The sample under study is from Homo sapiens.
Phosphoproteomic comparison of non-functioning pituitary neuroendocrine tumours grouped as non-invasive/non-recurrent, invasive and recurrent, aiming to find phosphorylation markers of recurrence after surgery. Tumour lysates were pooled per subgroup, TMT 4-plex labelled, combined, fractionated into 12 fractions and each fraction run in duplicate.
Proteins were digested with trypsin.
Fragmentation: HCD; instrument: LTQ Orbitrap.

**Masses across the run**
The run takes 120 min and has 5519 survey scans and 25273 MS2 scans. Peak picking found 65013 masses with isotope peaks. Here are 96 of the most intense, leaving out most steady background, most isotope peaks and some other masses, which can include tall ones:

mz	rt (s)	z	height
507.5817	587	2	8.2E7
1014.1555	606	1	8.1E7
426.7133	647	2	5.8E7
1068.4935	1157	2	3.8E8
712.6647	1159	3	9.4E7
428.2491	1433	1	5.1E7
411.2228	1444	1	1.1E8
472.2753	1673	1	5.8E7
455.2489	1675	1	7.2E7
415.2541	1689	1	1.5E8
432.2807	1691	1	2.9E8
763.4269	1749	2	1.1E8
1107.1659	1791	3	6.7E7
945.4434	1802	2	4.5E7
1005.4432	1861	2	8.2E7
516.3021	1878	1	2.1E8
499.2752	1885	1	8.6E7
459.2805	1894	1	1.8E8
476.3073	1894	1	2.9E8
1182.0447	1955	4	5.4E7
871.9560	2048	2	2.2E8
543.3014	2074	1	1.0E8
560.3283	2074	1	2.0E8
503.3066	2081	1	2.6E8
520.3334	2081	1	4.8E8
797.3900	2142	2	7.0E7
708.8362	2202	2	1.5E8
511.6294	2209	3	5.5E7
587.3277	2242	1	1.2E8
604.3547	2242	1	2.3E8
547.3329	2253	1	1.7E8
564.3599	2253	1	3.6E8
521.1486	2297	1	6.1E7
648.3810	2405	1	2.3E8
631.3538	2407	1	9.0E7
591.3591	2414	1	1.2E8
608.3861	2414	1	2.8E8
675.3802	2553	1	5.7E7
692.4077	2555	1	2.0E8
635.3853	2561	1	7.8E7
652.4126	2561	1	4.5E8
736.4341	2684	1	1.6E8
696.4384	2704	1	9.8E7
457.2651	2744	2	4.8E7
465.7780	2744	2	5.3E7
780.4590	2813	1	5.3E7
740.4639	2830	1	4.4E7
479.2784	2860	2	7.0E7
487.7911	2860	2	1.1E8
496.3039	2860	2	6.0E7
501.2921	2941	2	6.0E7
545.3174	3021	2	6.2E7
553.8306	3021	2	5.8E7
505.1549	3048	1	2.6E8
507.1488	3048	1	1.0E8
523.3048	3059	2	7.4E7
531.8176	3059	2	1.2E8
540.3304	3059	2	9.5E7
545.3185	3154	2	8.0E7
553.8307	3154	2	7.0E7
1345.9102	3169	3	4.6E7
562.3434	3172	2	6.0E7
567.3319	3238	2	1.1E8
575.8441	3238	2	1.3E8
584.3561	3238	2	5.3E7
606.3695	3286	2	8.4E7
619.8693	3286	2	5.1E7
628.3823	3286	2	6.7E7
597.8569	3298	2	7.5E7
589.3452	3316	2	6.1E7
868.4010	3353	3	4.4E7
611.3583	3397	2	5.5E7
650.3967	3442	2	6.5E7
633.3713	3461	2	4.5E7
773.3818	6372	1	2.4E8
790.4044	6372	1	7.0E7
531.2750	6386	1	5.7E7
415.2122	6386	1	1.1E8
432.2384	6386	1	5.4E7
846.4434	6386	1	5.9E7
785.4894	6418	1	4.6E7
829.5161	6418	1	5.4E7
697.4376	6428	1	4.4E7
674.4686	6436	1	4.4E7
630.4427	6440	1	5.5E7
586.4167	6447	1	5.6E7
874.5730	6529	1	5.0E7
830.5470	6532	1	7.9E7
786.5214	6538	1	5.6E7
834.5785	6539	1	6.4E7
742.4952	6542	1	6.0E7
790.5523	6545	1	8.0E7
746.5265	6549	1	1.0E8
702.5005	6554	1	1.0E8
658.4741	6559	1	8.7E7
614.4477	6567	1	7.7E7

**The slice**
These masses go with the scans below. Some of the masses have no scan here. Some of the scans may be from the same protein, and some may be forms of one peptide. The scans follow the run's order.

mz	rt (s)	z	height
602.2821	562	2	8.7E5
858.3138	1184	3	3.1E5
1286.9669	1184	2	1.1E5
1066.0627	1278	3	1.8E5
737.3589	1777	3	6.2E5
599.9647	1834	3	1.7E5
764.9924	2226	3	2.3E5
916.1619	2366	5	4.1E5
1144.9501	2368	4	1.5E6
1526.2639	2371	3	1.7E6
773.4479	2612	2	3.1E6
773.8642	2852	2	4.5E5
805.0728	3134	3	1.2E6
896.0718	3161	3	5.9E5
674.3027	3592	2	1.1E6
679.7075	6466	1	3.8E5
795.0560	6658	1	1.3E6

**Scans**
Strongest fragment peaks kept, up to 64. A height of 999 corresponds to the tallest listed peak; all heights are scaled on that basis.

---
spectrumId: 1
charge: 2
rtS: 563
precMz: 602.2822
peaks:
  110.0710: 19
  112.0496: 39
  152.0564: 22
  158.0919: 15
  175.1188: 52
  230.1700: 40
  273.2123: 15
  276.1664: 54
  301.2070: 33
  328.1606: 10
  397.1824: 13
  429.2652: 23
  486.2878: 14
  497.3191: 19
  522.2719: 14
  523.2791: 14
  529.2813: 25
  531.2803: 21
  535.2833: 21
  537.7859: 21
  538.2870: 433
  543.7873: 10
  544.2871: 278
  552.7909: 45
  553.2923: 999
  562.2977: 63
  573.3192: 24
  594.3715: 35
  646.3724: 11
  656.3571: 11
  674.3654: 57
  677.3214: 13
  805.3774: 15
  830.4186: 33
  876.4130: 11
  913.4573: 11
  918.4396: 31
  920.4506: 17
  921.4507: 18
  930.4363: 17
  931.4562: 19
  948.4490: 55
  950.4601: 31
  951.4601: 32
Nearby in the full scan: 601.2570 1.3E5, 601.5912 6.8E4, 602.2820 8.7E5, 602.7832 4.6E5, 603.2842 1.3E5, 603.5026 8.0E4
Interpreted peaks:
175.1188  y(1) +R
276.1664  y(2) +T
301.2070  b(1) +(tmt)-A
429.2652  b(2) +Q
486.2878  b(3) +G
573.3192  b(4) +S
674.3654  b(5) +T
158.0919  y(1)-NH3
677.3214  y(7)-H3PO4
805.3774  y(8)-H3PO4
656.3571  b(5)-H2O
830.4186  b(7)-H3PO4
273.2123  a(1)
646.3724  a(5)
553.2923  prec-H3PO4(2+)
230.1700  cleaved tag
Possible identities: {"(tmt)-AQGSTSS(ph)TR": "moderate", "(tmt)-AQGSTS(ph)STR": "very weak"}
The doubt is over which residue is modified.
Protein: Tyrosine-protein phosphatase non-receptor type substrate 1 (SIRPA, P78324)

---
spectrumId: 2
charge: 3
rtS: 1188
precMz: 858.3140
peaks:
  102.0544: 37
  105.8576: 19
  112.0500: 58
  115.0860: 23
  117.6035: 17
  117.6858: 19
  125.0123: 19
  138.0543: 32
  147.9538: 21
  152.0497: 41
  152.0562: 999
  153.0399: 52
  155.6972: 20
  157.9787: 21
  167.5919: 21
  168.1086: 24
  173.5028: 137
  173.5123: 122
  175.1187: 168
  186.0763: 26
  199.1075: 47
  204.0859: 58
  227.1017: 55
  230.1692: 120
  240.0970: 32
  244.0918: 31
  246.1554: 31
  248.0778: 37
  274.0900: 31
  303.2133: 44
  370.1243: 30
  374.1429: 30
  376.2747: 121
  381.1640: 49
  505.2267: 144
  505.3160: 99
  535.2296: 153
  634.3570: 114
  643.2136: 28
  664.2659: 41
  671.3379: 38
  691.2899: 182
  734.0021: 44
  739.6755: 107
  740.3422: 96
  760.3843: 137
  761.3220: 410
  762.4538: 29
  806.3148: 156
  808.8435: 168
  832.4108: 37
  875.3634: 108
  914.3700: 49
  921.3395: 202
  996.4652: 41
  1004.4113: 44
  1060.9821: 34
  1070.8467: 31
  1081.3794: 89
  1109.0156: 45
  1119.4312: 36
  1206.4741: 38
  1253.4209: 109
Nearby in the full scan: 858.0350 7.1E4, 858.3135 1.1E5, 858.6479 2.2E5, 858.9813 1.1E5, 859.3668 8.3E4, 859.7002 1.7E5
Interpreted peaks:
175.1187  y(1) +R
246.1554  y(2) +A
535.2296  y(4) +EC(cam)
664.2659  y(5) +E
761.3220  y(6) +P
381.1640  y(6)(2+)
875.3634  y(7) +N
1004.4113  y(8) +E
1119.4312  y(9) +D
1206.4741  y(10) +S
505.2267  b(2) +(tmt)-C(cam)D
691.2899  b(4) +GE
806.3148  b(5) +D
921.3395  b(6) +D
1081.3794  b(7) +C(cam)
1253.4209  b(9) +GD
102.0544  imm. E
230.1692  cleaved tag
Possible identities: {"(tmt)-C(cam)DGEDDC(cam)GDNSDENPEEC(cam)AR": "very strong"}
Protein: Prolow-density lipoprotein receptor-related protein 1 (LRP1, Q07954)

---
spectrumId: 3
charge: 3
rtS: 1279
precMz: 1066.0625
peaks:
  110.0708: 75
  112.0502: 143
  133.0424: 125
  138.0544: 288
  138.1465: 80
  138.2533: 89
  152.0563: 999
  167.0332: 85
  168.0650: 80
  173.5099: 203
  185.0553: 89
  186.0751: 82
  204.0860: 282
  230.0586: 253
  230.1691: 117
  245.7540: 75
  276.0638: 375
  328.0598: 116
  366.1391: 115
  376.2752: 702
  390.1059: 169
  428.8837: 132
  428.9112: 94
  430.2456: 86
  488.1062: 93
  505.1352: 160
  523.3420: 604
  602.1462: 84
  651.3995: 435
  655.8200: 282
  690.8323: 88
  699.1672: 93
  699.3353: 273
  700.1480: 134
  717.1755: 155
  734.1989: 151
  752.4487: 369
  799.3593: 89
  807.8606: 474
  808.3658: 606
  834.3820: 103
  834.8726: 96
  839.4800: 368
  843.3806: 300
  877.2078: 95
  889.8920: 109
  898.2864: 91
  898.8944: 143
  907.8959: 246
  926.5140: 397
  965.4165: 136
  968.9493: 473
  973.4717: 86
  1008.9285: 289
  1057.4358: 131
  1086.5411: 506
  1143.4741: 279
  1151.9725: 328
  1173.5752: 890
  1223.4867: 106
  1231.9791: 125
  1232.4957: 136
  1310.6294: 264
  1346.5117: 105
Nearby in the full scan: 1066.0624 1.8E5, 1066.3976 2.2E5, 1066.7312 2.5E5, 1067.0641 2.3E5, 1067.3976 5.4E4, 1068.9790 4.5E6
Interpreted peaks:
376.2752  y(1) +K(tmt)
523.3420  y(2) +F
651.3995  y(3) +Q
752.4487  y(4) +T
839.4800  y(5) +S
926.5140  y(6) +S
1086.5411  y(7) +C(cam)
1173.5752  y(8) +S
1310.6294  y(9) +H
655.8200  y(9)(2+)
699.3353  y(10)(2+) +S
807.8606  y(12)(2+) +GC(cam)
843.3806  y(13)(2+) +A
907.8959  y(14)(2+) +E
965.4165  y(15)(2+) +D
1008.9285  y(16)(2+) +S
1151.9725  y(19)(2+) +GDN
1231.9791  y(20)(2+) +C(cam)
1346.5117  y(22)(2+) +ND
276.0638  b(2) +C(cam)D
390.1059  b(3) +N
505.1352  b(4) +D
734.1989  b(6) +ND
834.3820  y(13)-H2O(2+)
834.8726  y(13)-NH3(2+)
898.8944  y(14)-H2O(2+)
1057.4358  y(17)-NH3(2+)
1223.4867  y(20)-NH3(2+)
488.1062  b(4)-NH3
602.1462  b(5)-NH3
717.1755  b(6)-NH3
877.2078  b(7)-NH3
133.0424  a(1)
110.0708  imm. H
230.1691  cleaved tag
808.3658  y(12)(2+) M+1
Possible identities: {"C(cam)DNDNDC(cam)GDNSDEAGC(cam)SHSC(cam)SSTQFK(tmt)": "very strong"}
Protein: Prolow-density lipoprotein receptor-related protein 1 (LRP1, Q07954)

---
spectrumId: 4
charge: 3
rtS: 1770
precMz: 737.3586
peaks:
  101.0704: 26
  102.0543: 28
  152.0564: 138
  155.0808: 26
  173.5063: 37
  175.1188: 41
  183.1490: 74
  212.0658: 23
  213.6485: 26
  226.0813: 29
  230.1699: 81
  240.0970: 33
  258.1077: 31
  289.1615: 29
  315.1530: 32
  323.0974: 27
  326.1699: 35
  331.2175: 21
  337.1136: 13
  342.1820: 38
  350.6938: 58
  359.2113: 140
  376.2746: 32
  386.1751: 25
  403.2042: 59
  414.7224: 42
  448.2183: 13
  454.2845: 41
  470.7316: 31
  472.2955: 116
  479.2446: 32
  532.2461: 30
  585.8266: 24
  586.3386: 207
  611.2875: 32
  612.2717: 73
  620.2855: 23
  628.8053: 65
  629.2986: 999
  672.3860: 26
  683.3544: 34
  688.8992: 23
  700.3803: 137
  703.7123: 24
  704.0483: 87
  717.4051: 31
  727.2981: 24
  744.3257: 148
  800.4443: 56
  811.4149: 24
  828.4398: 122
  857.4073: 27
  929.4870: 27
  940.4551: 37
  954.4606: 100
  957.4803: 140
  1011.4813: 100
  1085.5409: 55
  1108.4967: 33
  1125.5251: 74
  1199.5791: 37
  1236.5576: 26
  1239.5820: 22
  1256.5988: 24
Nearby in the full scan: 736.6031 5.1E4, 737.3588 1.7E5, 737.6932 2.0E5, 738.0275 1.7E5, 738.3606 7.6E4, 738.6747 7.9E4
Interpreted peaks:
175.1188  y(1) +R
289.1615  y(2) +N
403.2042  y(3) +N
532.2461  y(4) +E
629.2986  y(5) +P
315.1530  y(5)(2+)
744.3257  y(6) +D
857.4073  y(7) +I
954.4606  y(8) +P
1011.4813  y(9) +G
1125.5251  y(10) +N
359.2113  b(1) +(tmt)-E
472.2955  b(2) +L
586.3386  b(3) +N
700.3803  b(4) +N
828.4398  b(5) +Q
957.4803  b(6) +E
1085.5409  b(7) +Q
1199.5791  b(8) +N
1256.5988  b(9) +G
386.1751  y(3)-NH3
611.2875  y(5)-H2O
612.2717  y(5)-NH3
727.2981  y(6)-NH3
1108.4967  y(10)-NH3
1236.5576  y(11)-NH3
454.2845  b(2)-H2O
683.3544  b(4)-NH3
811.4149  b(5)-NH3
940.4551  b(6)-NH3
1239.5820  b(9)-NH3
331.2175  a(1)
672.3860  a(4)
800.4443  a(5)
929.4870  a(6)
155.0808  internal GP
240.0970  internal QE-H2O
258.1077  internal QE
326.1699  internal PID
101.0704  imm. Q
102.0543  imm. E
230.1699  cleaved tag
Possible identities: {"(tmt)-ELNNQEQNGPIDPENNR": "very strong"}
Protein: Telomerase-binding protein EST1A (SMG6, Q86US8)

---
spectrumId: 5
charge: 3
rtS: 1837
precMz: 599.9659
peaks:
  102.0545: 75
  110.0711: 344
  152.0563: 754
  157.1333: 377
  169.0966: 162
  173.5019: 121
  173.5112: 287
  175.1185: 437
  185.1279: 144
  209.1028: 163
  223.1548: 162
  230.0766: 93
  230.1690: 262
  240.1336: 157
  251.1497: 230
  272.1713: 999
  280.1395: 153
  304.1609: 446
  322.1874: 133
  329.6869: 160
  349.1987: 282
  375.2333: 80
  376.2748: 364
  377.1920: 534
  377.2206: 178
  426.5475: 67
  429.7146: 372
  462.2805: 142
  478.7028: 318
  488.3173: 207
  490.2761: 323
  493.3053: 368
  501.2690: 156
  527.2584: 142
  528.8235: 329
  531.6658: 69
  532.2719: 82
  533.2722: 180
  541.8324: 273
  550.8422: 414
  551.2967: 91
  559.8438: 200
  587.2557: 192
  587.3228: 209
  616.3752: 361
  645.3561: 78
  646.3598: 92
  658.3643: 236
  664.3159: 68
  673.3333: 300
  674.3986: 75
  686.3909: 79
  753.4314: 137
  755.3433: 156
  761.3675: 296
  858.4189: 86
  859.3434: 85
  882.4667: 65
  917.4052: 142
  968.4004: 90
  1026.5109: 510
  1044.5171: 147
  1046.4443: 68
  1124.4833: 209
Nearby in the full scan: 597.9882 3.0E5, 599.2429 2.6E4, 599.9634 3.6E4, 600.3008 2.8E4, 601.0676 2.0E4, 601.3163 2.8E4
Interpreted peaks:
175.1185  y(1) +R
375.2333  y(3) +SL
488.3173  y(4) +L
616.3752  y(5) +Q
753.4314  y(6) +H
377.2206  y(6)(2+)
673.3333  b(4)
102.0545  imm. E
110.0711  imm. H
230.1690  cleaved tag
Possible identities: {"(tmt)-VDNDENEHQLSLR": "moderate"}
Protein: Nucleophosmin (NPM1, P06748), if the peptide is right

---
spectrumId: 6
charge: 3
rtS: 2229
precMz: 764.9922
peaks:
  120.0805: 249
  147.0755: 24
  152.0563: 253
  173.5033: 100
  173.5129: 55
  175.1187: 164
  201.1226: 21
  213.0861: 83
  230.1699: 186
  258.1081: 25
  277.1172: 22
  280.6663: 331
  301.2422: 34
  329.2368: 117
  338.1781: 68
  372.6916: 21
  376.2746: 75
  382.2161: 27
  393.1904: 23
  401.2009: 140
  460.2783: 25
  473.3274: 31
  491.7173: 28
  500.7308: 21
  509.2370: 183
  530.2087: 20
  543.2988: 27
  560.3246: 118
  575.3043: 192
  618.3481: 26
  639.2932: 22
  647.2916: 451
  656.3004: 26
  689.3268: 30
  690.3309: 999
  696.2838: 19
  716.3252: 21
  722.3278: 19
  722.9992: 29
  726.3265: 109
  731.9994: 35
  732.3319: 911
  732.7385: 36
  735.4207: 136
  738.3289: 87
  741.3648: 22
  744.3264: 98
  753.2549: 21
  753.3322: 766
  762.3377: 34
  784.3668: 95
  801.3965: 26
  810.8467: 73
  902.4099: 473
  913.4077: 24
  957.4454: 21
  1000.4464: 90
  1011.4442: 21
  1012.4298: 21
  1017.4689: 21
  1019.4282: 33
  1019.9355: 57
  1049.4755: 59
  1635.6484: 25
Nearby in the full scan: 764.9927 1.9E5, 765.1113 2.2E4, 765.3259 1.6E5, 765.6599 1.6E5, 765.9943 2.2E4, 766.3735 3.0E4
Interpreted peaks:
175.1187  y(1) +R
560.3246  y(4) +TQR
280.6663  y(4)(2+)
338.1781  y(5)(2+) +D
696.2838  y(11)(2+)
329.2368  b(1) +(tmt)-V
460.2783  b(2) +M
575.3043  b(3) +D
690.3309  b(4) +D
902.4099  b(6) +PD
1049.4755  b(7) +F
543.2988  y(4)-NH3
372.6916  y(6)-H3PO4(2+)
801.3965  y(7)-H3PO4
401.2009  y(7)-H3PO4(2+)
1017.4689  y(9)-H3PO4
509.2370  y(9)-H3PO4(2+)
647.2916  y(11)-H3PO4(2+)
753.3322  y(13)-H3PO4(2+)
810.8467  y(14)-H3PO4(2+)
1635.6484  b(13)-H3PO4
301.2422  a(1)
732.3319  prec-H3PO4(3+)
213.0861  internal DP
277.1172  internal FE
120.0805  imm. F
230.1699  cleaved tag
Possible identities: {"(tmt)-VMDDPDFESEGS(ph)DTQRR": "very strong"}
Protein: Rab-like protein 6 (RABL6, Q3YEC7)

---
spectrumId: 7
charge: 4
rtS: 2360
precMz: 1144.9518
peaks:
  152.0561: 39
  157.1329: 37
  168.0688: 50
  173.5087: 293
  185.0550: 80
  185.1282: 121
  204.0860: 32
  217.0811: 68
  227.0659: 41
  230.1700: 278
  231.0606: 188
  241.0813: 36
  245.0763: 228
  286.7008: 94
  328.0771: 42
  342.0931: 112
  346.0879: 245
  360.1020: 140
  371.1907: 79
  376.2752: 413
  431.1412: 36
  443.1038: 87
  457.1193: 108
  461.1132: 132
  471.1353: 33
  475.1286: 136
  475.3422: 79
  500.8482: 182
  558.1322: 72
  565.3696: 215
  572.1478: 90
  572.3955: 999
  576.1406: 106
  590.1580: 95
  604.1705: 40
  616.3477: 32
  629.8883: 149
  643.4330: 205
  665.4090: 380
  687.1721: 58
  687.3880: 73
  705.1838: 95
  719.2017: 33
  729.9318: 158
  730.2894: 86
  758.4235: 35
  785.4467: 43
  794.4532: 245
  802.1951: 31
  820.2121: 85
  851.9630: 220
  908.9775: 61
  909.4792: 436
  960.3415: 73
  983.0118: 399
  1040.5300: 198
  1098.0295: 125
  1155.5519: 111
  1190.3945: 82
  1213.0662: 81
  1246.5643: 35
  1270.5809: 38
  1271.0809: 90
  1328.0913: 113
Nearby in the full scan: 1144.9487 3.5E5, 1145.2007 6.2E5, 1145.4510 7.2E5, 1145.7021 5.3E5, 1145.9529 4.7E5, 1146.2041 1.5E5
Interpreted peaks:
376.2752  y(1) +K(tmt)
475.3422  y(2) +V
572.3955  y(3) +P
286.7008  y(3)(2+)
643.4330  y(4) +A
500.8482  y(5)(2+) +K(tmt)
565.3696  y(6)(2+) +E
629.8883  y(7)(2+) +E
665.4090  y(8)(2+) +A
729.9318  y(9)(2+) +E
794.4532  y(10)(2+) +E
851.9630  y(11)(2+) +D
909.4792  y(12)(2+) +D
983.0118  y(13)(2+) +F
1040.5300  y(14)(2+) +D
1098.0295  y(15)(2+) +D
1155.5519  y(16)(2+) +D
1213.0662  y(17)(2+) +D
1270.5809  y(18)(2+) +D
1328.0913  y(19)(2+) +D
185.1282  b(2) +LA
371.1907  b(4) +AD
730.2894  b(7) +EDD
960.3415  b(9) +DD
1190.3945  b(11) +DD
785.4467  y(10)-H2O(2+)
157.1329  a(2)
217.0811  internal DE-CO
227.0659  internal DE-H2O
231.0606  internal DD
245.0763  internal DE
342.0931  internal DED-H2O
346.0879  internal DDD
360.1020  internal DED
431.1412  internal ADED
461.1132  internal DDDD
475.1286  internal DEDD
616.3477  internal EEK(tmt)
687.3880  internal AEEK(tmt)
230.1700  cleaved tag
1271.0809  y(18)(2+) M+1
Possible identities: {"LAADEDDDDDDEEDDDEDDDDDDFDDEEAEEK(tmt)APVK(tmt)": "very strong"}
Protein: Nucleophosmin (NPM1, P06748)

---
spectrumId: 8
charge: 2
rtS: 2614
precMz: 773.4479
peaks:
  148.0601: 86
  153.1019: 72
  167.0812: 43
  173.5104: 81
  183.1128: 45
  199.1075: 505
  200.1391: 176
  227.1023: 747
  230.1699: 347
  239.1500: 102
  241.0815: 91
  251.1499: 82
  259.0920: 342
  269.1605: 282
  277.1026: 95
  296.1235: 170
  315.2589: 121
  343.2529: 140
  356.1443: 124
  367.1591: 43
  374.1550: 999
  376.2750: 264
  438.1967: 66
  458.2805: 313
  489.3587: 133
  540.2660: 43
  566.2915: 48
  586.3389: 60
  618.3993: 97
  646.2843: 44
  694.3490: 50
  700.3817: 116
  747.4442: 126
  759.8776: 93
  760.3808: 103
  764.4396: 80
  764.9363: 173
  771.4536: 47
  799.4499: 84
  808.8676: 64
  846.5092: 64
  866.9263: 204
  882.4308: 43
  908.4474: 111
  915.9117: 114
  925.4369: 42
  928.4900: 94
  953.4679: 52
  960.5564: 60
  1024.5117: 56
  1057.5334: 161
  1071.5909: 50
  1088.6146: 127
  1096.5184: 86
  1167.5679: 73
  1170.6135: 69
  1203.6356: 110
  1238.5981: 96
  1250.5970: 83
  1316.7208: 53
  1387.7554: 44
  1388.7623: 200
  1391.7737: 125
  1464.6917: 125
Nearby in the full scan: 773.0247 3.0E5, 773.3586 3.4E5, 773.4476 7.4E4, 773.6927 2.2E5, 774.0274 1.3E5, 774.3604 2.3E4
Interpreted peaks:
376.2750  y(1) +K(tmt)
489.3587  y(2) +L
618.3993  y(3) +E
747.4442  y(4) +E
846.5092  y(5) +V
960.5564  y(6) +N
1088.6146  y(7) +Q
1203.6356  y(8) +D
343.2529  b(1) +(tmt)-I
458.2805  b(2) +D
586.3389  b(3) +Q
700.3817  b(4) +N
799.4499  b(5) +V
928.4900  b(6) +E
1057.5334  b(7) +E
1170.6135  b(8) +L
1071.5909  y(7)-NH3
315.2589  a(1)
771.4536  a(5)
764.4396  prec-H2O(2+)
764.9363  prec-NH3(2+)
230.1699  cleaved tag
Possible identities: {"(tmt)-IDQNVEELK(tmt)": "very strong"}
Protein: Apolipoprotein A-IV (APOA4, P06727)

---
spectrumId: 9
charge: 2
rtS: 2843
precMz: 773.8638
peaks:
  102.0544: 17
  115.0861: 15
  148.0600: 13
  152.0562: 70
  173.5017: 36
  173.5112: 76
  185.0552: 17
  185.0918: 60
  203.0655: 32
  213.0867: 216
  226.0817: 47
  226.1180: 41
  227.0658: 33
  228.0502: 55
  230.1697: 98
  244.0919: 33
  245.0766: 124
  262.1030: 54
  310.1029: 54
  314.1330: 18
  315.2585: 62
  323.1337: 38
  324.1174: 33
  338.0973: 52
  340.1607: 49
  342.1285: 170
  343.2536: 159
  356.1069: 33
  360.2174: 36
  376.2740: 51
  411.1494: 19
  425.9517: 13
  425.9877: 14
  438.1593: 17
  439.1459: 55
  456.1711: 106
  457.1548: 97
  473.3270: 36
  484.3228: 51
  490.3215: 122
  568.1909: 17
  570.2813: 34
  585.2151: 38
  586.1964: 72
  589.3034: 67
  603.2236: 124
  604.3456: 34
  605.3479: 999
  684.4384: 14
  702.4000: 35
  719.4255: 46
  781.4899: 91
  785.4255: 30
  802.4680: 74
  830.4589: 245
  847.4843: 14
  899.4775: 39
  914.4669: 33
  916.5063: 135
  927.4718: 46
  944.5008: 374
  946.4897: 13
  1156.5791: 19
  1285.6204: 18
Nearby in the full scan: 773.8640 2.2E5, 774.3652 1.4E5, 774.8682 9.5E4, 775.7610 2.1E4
Interpreted peaks:
148.0600  y(1) +E
262.1030  y(2) +N
603.2236  y(5) +PDE
343.2536  b(1) +(tmt)-I
490.3215  b(2) +F
605.3479  b(3) +D
702.4000  b(4) +P
830.4589  b(5) +Q
944.5008  b(6) +N
1156.5791  b(8) +PD
1285.6204  b(9) +E
244.0919  y(2)-H2O
245.0766  y(2)-NH3
585.2151  y(5)-H2O
586.1964  y(5)-NH3
927.4718  b(6)-NH3
315.2585  a(1)
802.4680  a(5)
916.5063  a(6)
185.0918  internal DP-CO
213.0867  internal DP
226.1180  internal PQ
324.1174  internal PDE-H2O
340.1607  internal PQN
342.1285  internal PDE
456.1711  internal NPDE
102.0544  imm. E
230.1697  cleaved tag
Possible identities: {"(tmt)-IFDPQNPDENE": "very strong"}
Protein: Crk-like protein (CRKL, P46109)

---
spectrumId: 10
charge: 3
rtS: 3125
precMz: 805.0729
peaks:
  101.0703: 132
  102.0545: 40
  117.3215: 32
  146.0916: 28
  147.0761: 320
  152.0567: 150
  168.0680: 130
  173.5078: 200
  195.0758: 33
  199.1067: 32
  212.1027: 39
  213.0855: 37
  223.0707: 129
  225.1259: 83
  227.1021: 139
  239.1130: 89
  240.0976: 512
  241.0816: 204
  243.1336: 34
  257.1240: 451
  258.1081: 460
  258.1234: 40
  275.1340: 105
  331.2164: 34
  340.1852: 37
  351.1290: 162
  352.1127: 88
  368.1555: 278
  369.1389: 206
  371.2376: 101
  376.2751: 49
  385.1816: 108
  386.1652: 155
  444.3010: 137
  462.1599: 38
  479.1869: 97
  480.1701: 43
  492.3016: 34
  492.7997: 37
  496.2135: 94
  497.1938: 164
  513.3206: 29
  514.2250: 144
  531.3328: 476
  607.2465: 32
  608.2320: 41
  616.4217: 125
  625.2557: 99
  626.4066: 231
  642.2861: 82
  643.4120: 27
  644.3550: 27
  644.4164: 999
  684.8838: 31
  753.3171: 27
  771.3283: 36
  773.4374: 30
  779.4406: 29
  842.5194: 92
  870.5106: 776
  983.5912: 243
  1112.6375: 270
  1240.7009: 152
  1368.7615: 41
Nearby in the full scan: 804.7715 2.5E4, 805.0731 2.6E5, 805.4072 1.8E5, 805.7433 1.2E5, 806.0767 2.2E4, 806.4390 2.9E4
Interpreted peaks:
147.0761  y(1) +Q
275.1340  y(2) +Q
331.2164  b(1) +(tmt)-T
444.3010  b(2) +L
531.3328  b(3) +S
644.4164  b(4) +L
870.5106  b(6) +PE
983.5912  b(7) +L
1112.6375  b(8) +E
1240.7009  b(9) +Q
1368.7615  b(10) +Q
257.1240  y(2)-H2O
258.1081  y(2)-NH3
386.1652  y(3)-H2O
514.2250  y(4)-H2O
642.2861  y(5)-H2O
771.3283  y(6)-NH3
513.3206  b(3)-H2O
626.4066  b(4)-H2O
616.4217  a(4)
842.5194  a(6)
199.1067  internal PE-CO
227.1021  internal PE
243.1336  internal EL
340.1852  internal LPE
385.1816  internal QQQ
101.0703  imm. Q
102.0545  imm. E
Possible identities: {"(tmt)-TLSLPELEQQQEQQQEQQ": "very strong"}
Protein: Apolipoprotein A-IV (APOA4, P06727)

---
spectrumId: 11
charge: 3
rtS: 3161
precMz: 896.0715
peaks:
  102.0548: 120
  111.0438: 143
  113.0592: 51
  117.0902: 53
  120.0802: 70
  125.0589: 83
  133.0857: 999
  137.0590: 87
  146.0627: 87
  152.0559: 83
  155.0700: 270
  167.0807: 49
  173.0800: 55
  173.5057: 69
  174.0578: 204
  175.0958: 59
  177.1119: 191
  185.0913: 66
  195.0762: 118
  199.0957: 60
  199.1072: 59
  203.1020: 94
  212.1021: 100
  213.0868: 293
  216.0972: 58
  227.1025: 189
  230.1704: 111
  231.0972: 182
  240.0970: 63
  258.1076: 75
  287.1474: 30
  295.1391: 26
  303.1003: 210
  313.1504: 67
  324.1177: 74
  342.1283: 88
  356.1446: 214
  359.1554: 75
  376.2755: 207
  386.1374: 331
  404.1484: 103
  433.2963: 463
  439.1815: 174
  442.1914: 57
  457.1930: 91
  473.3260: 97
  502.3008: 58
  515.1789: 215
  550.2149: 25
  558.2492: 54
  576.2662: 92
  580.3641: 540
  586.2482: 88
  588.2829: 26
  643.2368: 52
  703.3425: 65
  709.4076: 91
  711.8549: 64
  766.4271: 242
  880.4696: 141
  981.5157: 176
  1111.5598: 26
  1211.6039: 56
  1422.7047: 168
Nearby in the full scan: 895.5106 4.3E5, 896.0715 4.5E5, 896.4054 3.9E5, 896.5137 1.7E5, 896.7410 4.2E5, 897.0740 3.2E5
Interpreted peaks:
376.2755  y(1) +K(tmt)
433.2963  y(2) +G
580.3641  y(3) +F
709.4076  y(4) +E
766.4271  y(5) +G
880.4696  y(6) +N
981.5157  y(7) +T
1211.6039  y(9) +TE
1422.7047  y(11) +PN
711.8549  y(11)(2+)
174.0578  b(1) +(ac)-M
303.1003  b(2) +E
404.1484  b(3) +T
703.3425  y(11)-NH3(2+)
386.1374  b(3)-H2O
515.1789  b(4)-H2O
643.2368  b(5)-H2O
146.0627  a(1)
199.1072  internal PE-CO
203.1020  internal ET-CO
212.1021  internal PN
213.0868  internal ET-H2O
216.0972  internal NT
227.1025  internal PE
231.0972  internal ET
240.0970  internal EQ-H2O
258.1076  internal EQ
295.1391  internal PNT-H2O
313.1504  internal PNT
356.1446  internal PEE
359.1554  internal TEQ
442.1914  internal PNTE
457.1930  internal PEET
102.0548  imm. E
120.0802  imm. F
230.1704  cleaved tag
Possible identities: {"(ac)-METEQPEETFPNTETNGEFGK(tmt)": "very strong"}
Protein: Heterogeneous nuclear ribonucleoprotein K (HNRNPK, P61978)

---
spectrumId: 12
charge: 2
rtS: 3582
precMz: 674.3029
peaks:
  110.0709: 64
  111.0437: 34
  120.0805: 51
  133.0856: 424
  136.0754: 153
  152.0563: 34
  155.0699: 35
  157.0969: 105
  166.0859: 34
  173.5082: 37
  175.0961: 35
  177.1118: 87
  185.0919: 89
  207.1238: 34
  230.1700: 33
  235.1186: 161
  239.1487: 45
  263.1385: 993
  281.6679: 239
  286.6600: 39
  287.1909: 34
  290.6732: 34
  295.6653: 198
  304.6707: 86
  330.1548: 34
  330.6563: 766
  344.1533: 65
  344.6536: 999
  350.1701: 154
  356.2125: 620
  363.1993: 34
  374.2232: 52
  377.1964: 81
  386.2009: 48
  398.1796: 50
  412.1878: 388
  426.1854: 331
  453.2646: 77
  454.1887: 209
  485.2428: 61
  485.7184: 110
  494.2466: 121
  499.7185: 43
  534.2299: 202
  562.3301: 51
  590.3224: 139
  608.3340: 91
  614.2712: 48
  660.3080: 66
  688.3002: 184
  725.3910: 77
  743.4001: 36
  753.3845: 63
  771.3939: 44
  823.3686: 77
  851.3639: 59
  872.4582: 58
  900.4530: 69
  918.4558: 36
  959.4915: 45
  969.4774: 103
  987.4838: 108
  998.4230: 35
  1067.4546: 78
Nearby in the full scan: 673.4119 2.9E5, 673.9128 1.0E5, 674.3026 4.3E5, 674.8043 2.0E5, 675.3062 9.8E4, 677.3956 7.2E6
Interpreted peaks:
166.0859  y(1) +F
263.1385  y(2) +P
350.1701  y(3) +S
660.3080  y(5) +YF
287.1909  b(1) +(tmt)-G
454.1887  b(2) +S(ph)
688.3002  b(4) +PH
344.6536  b(4)(2+)
851.3639  b(5) +Y
426.1854  b(5)(2+)
998.4230  b(6) +F
499.7185  b(6)(2+)
356.2125  b(2)-H3PO4
453.2646  b(3)-H3PO4
590.3224  b(4)-H3PO4
295.6653  b(4)-H3PO4(2+)
753.3845  b(5)-H3PO4
377.1964  b(5)-H3PO4(2+)
900.4530  b(6)-H3PO4
987.4838  b(7)-H3PO4
1067.4546  b(7)-H2O
494.2466  b(7)-H3PO4(2+)
534.2299  b(7)-H2O(2+)
823.3686  a(5)
157.0969  internal SP-CO
185.0919  internal SP
207.1238  internal PH-CO
235.1186  internal PH
398.1796  internal PHY
110.0709  imm. H
120.0805  imm. F
136.0754  imm. Y
230.1700  cleaved tag
Possible identities: {"(tmt)-GS(ph)PHYFSPF": "very strong"}
Protein: Serine/arginine-rich splicing factor 9 (SRSF9, Q13242)

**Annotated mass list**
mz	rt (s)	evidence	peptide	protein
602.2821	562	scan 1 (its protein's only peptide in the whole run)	(tmt)-AQGSTSS(ph)TR (site uncertain)	SIRPA (rests on one peptide)
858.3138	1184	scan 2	(tmt)-C(cam)DGEDDC(cam)GDNSDENPEEC(cam)AR	LRP1
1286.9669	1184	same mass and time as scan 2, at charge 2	(tmt)-C(cam)DGEDDC(cam)GDNSDENPEEC(cam)AR	LRP1
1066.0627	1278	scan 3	C(cam)DNDNDC(cam)GDNSDEAGC(cam)SHSC(cam)SSTQFK(tmt)	LRP1
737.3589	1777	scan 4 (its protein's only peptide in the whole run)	(tmt)-ELNNQEQNGPIDPENNR	SMG6 (rests on one peptide)
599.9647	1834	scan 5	(tmt)-VDNDENEHQLSLR (uncertain)	NPM1, if the peptide is right
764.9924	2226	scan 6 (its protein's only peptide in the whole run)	(tmt)-VMDDPDFESEGS(ph)DTQRR	RABL6 (rests on one peptide)
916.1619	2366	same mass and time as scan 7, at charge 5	LAADEDDDDDDEEDDDEDDDDDDFDDEEAEEK(tmt)APVK(tmt)	NPM1
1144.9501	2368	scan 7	LAADEDDDDDDEEDDDEDDDDDDFDDEEAEEK(tmt)APVK(tmt)	NPM1
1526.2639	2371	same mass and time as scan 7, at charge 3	LAADEDDDDDDEEDDDEDDDDDDFDDEEAEEK(tmt)APVK(tmt)	NPM1
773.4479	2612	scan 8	(tmt)-IDQNVEELK(tmt)	APOA4
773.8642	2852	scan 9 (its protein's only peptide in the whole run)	(tmt)-IFDPQNPDENE	CRKL (rests on one peptide)
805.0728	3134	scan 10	(tmt)-TLSLPELEQQQEQQQEQQ	APOA4
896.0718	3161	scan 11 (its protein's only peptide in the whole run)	(ac)-METEQPEETFPNTETNGEFGK(tmt)	HNRNPK (rests on one peptide)
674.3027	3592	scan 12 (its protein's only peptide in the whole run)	(tmt)-GS(ph)PHYFSPF	SRSF9 (rests on one peptide)
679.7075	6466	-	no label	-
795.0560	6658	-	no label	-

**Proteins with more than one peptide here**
- Scans 2 and 3: 2 peptides of Prolow-density lipoprotein receptor-related protein 1 (LRP1, Q07954). These scans cover residues 996-1021 and 3673-3692 of its 4544 residues.
- Scans 8 and 10: 2 peptides of Apolipoprotein A-IV (APOA4, P06727). These scans cover residues 190-198 and 367-384 of its 396 residues.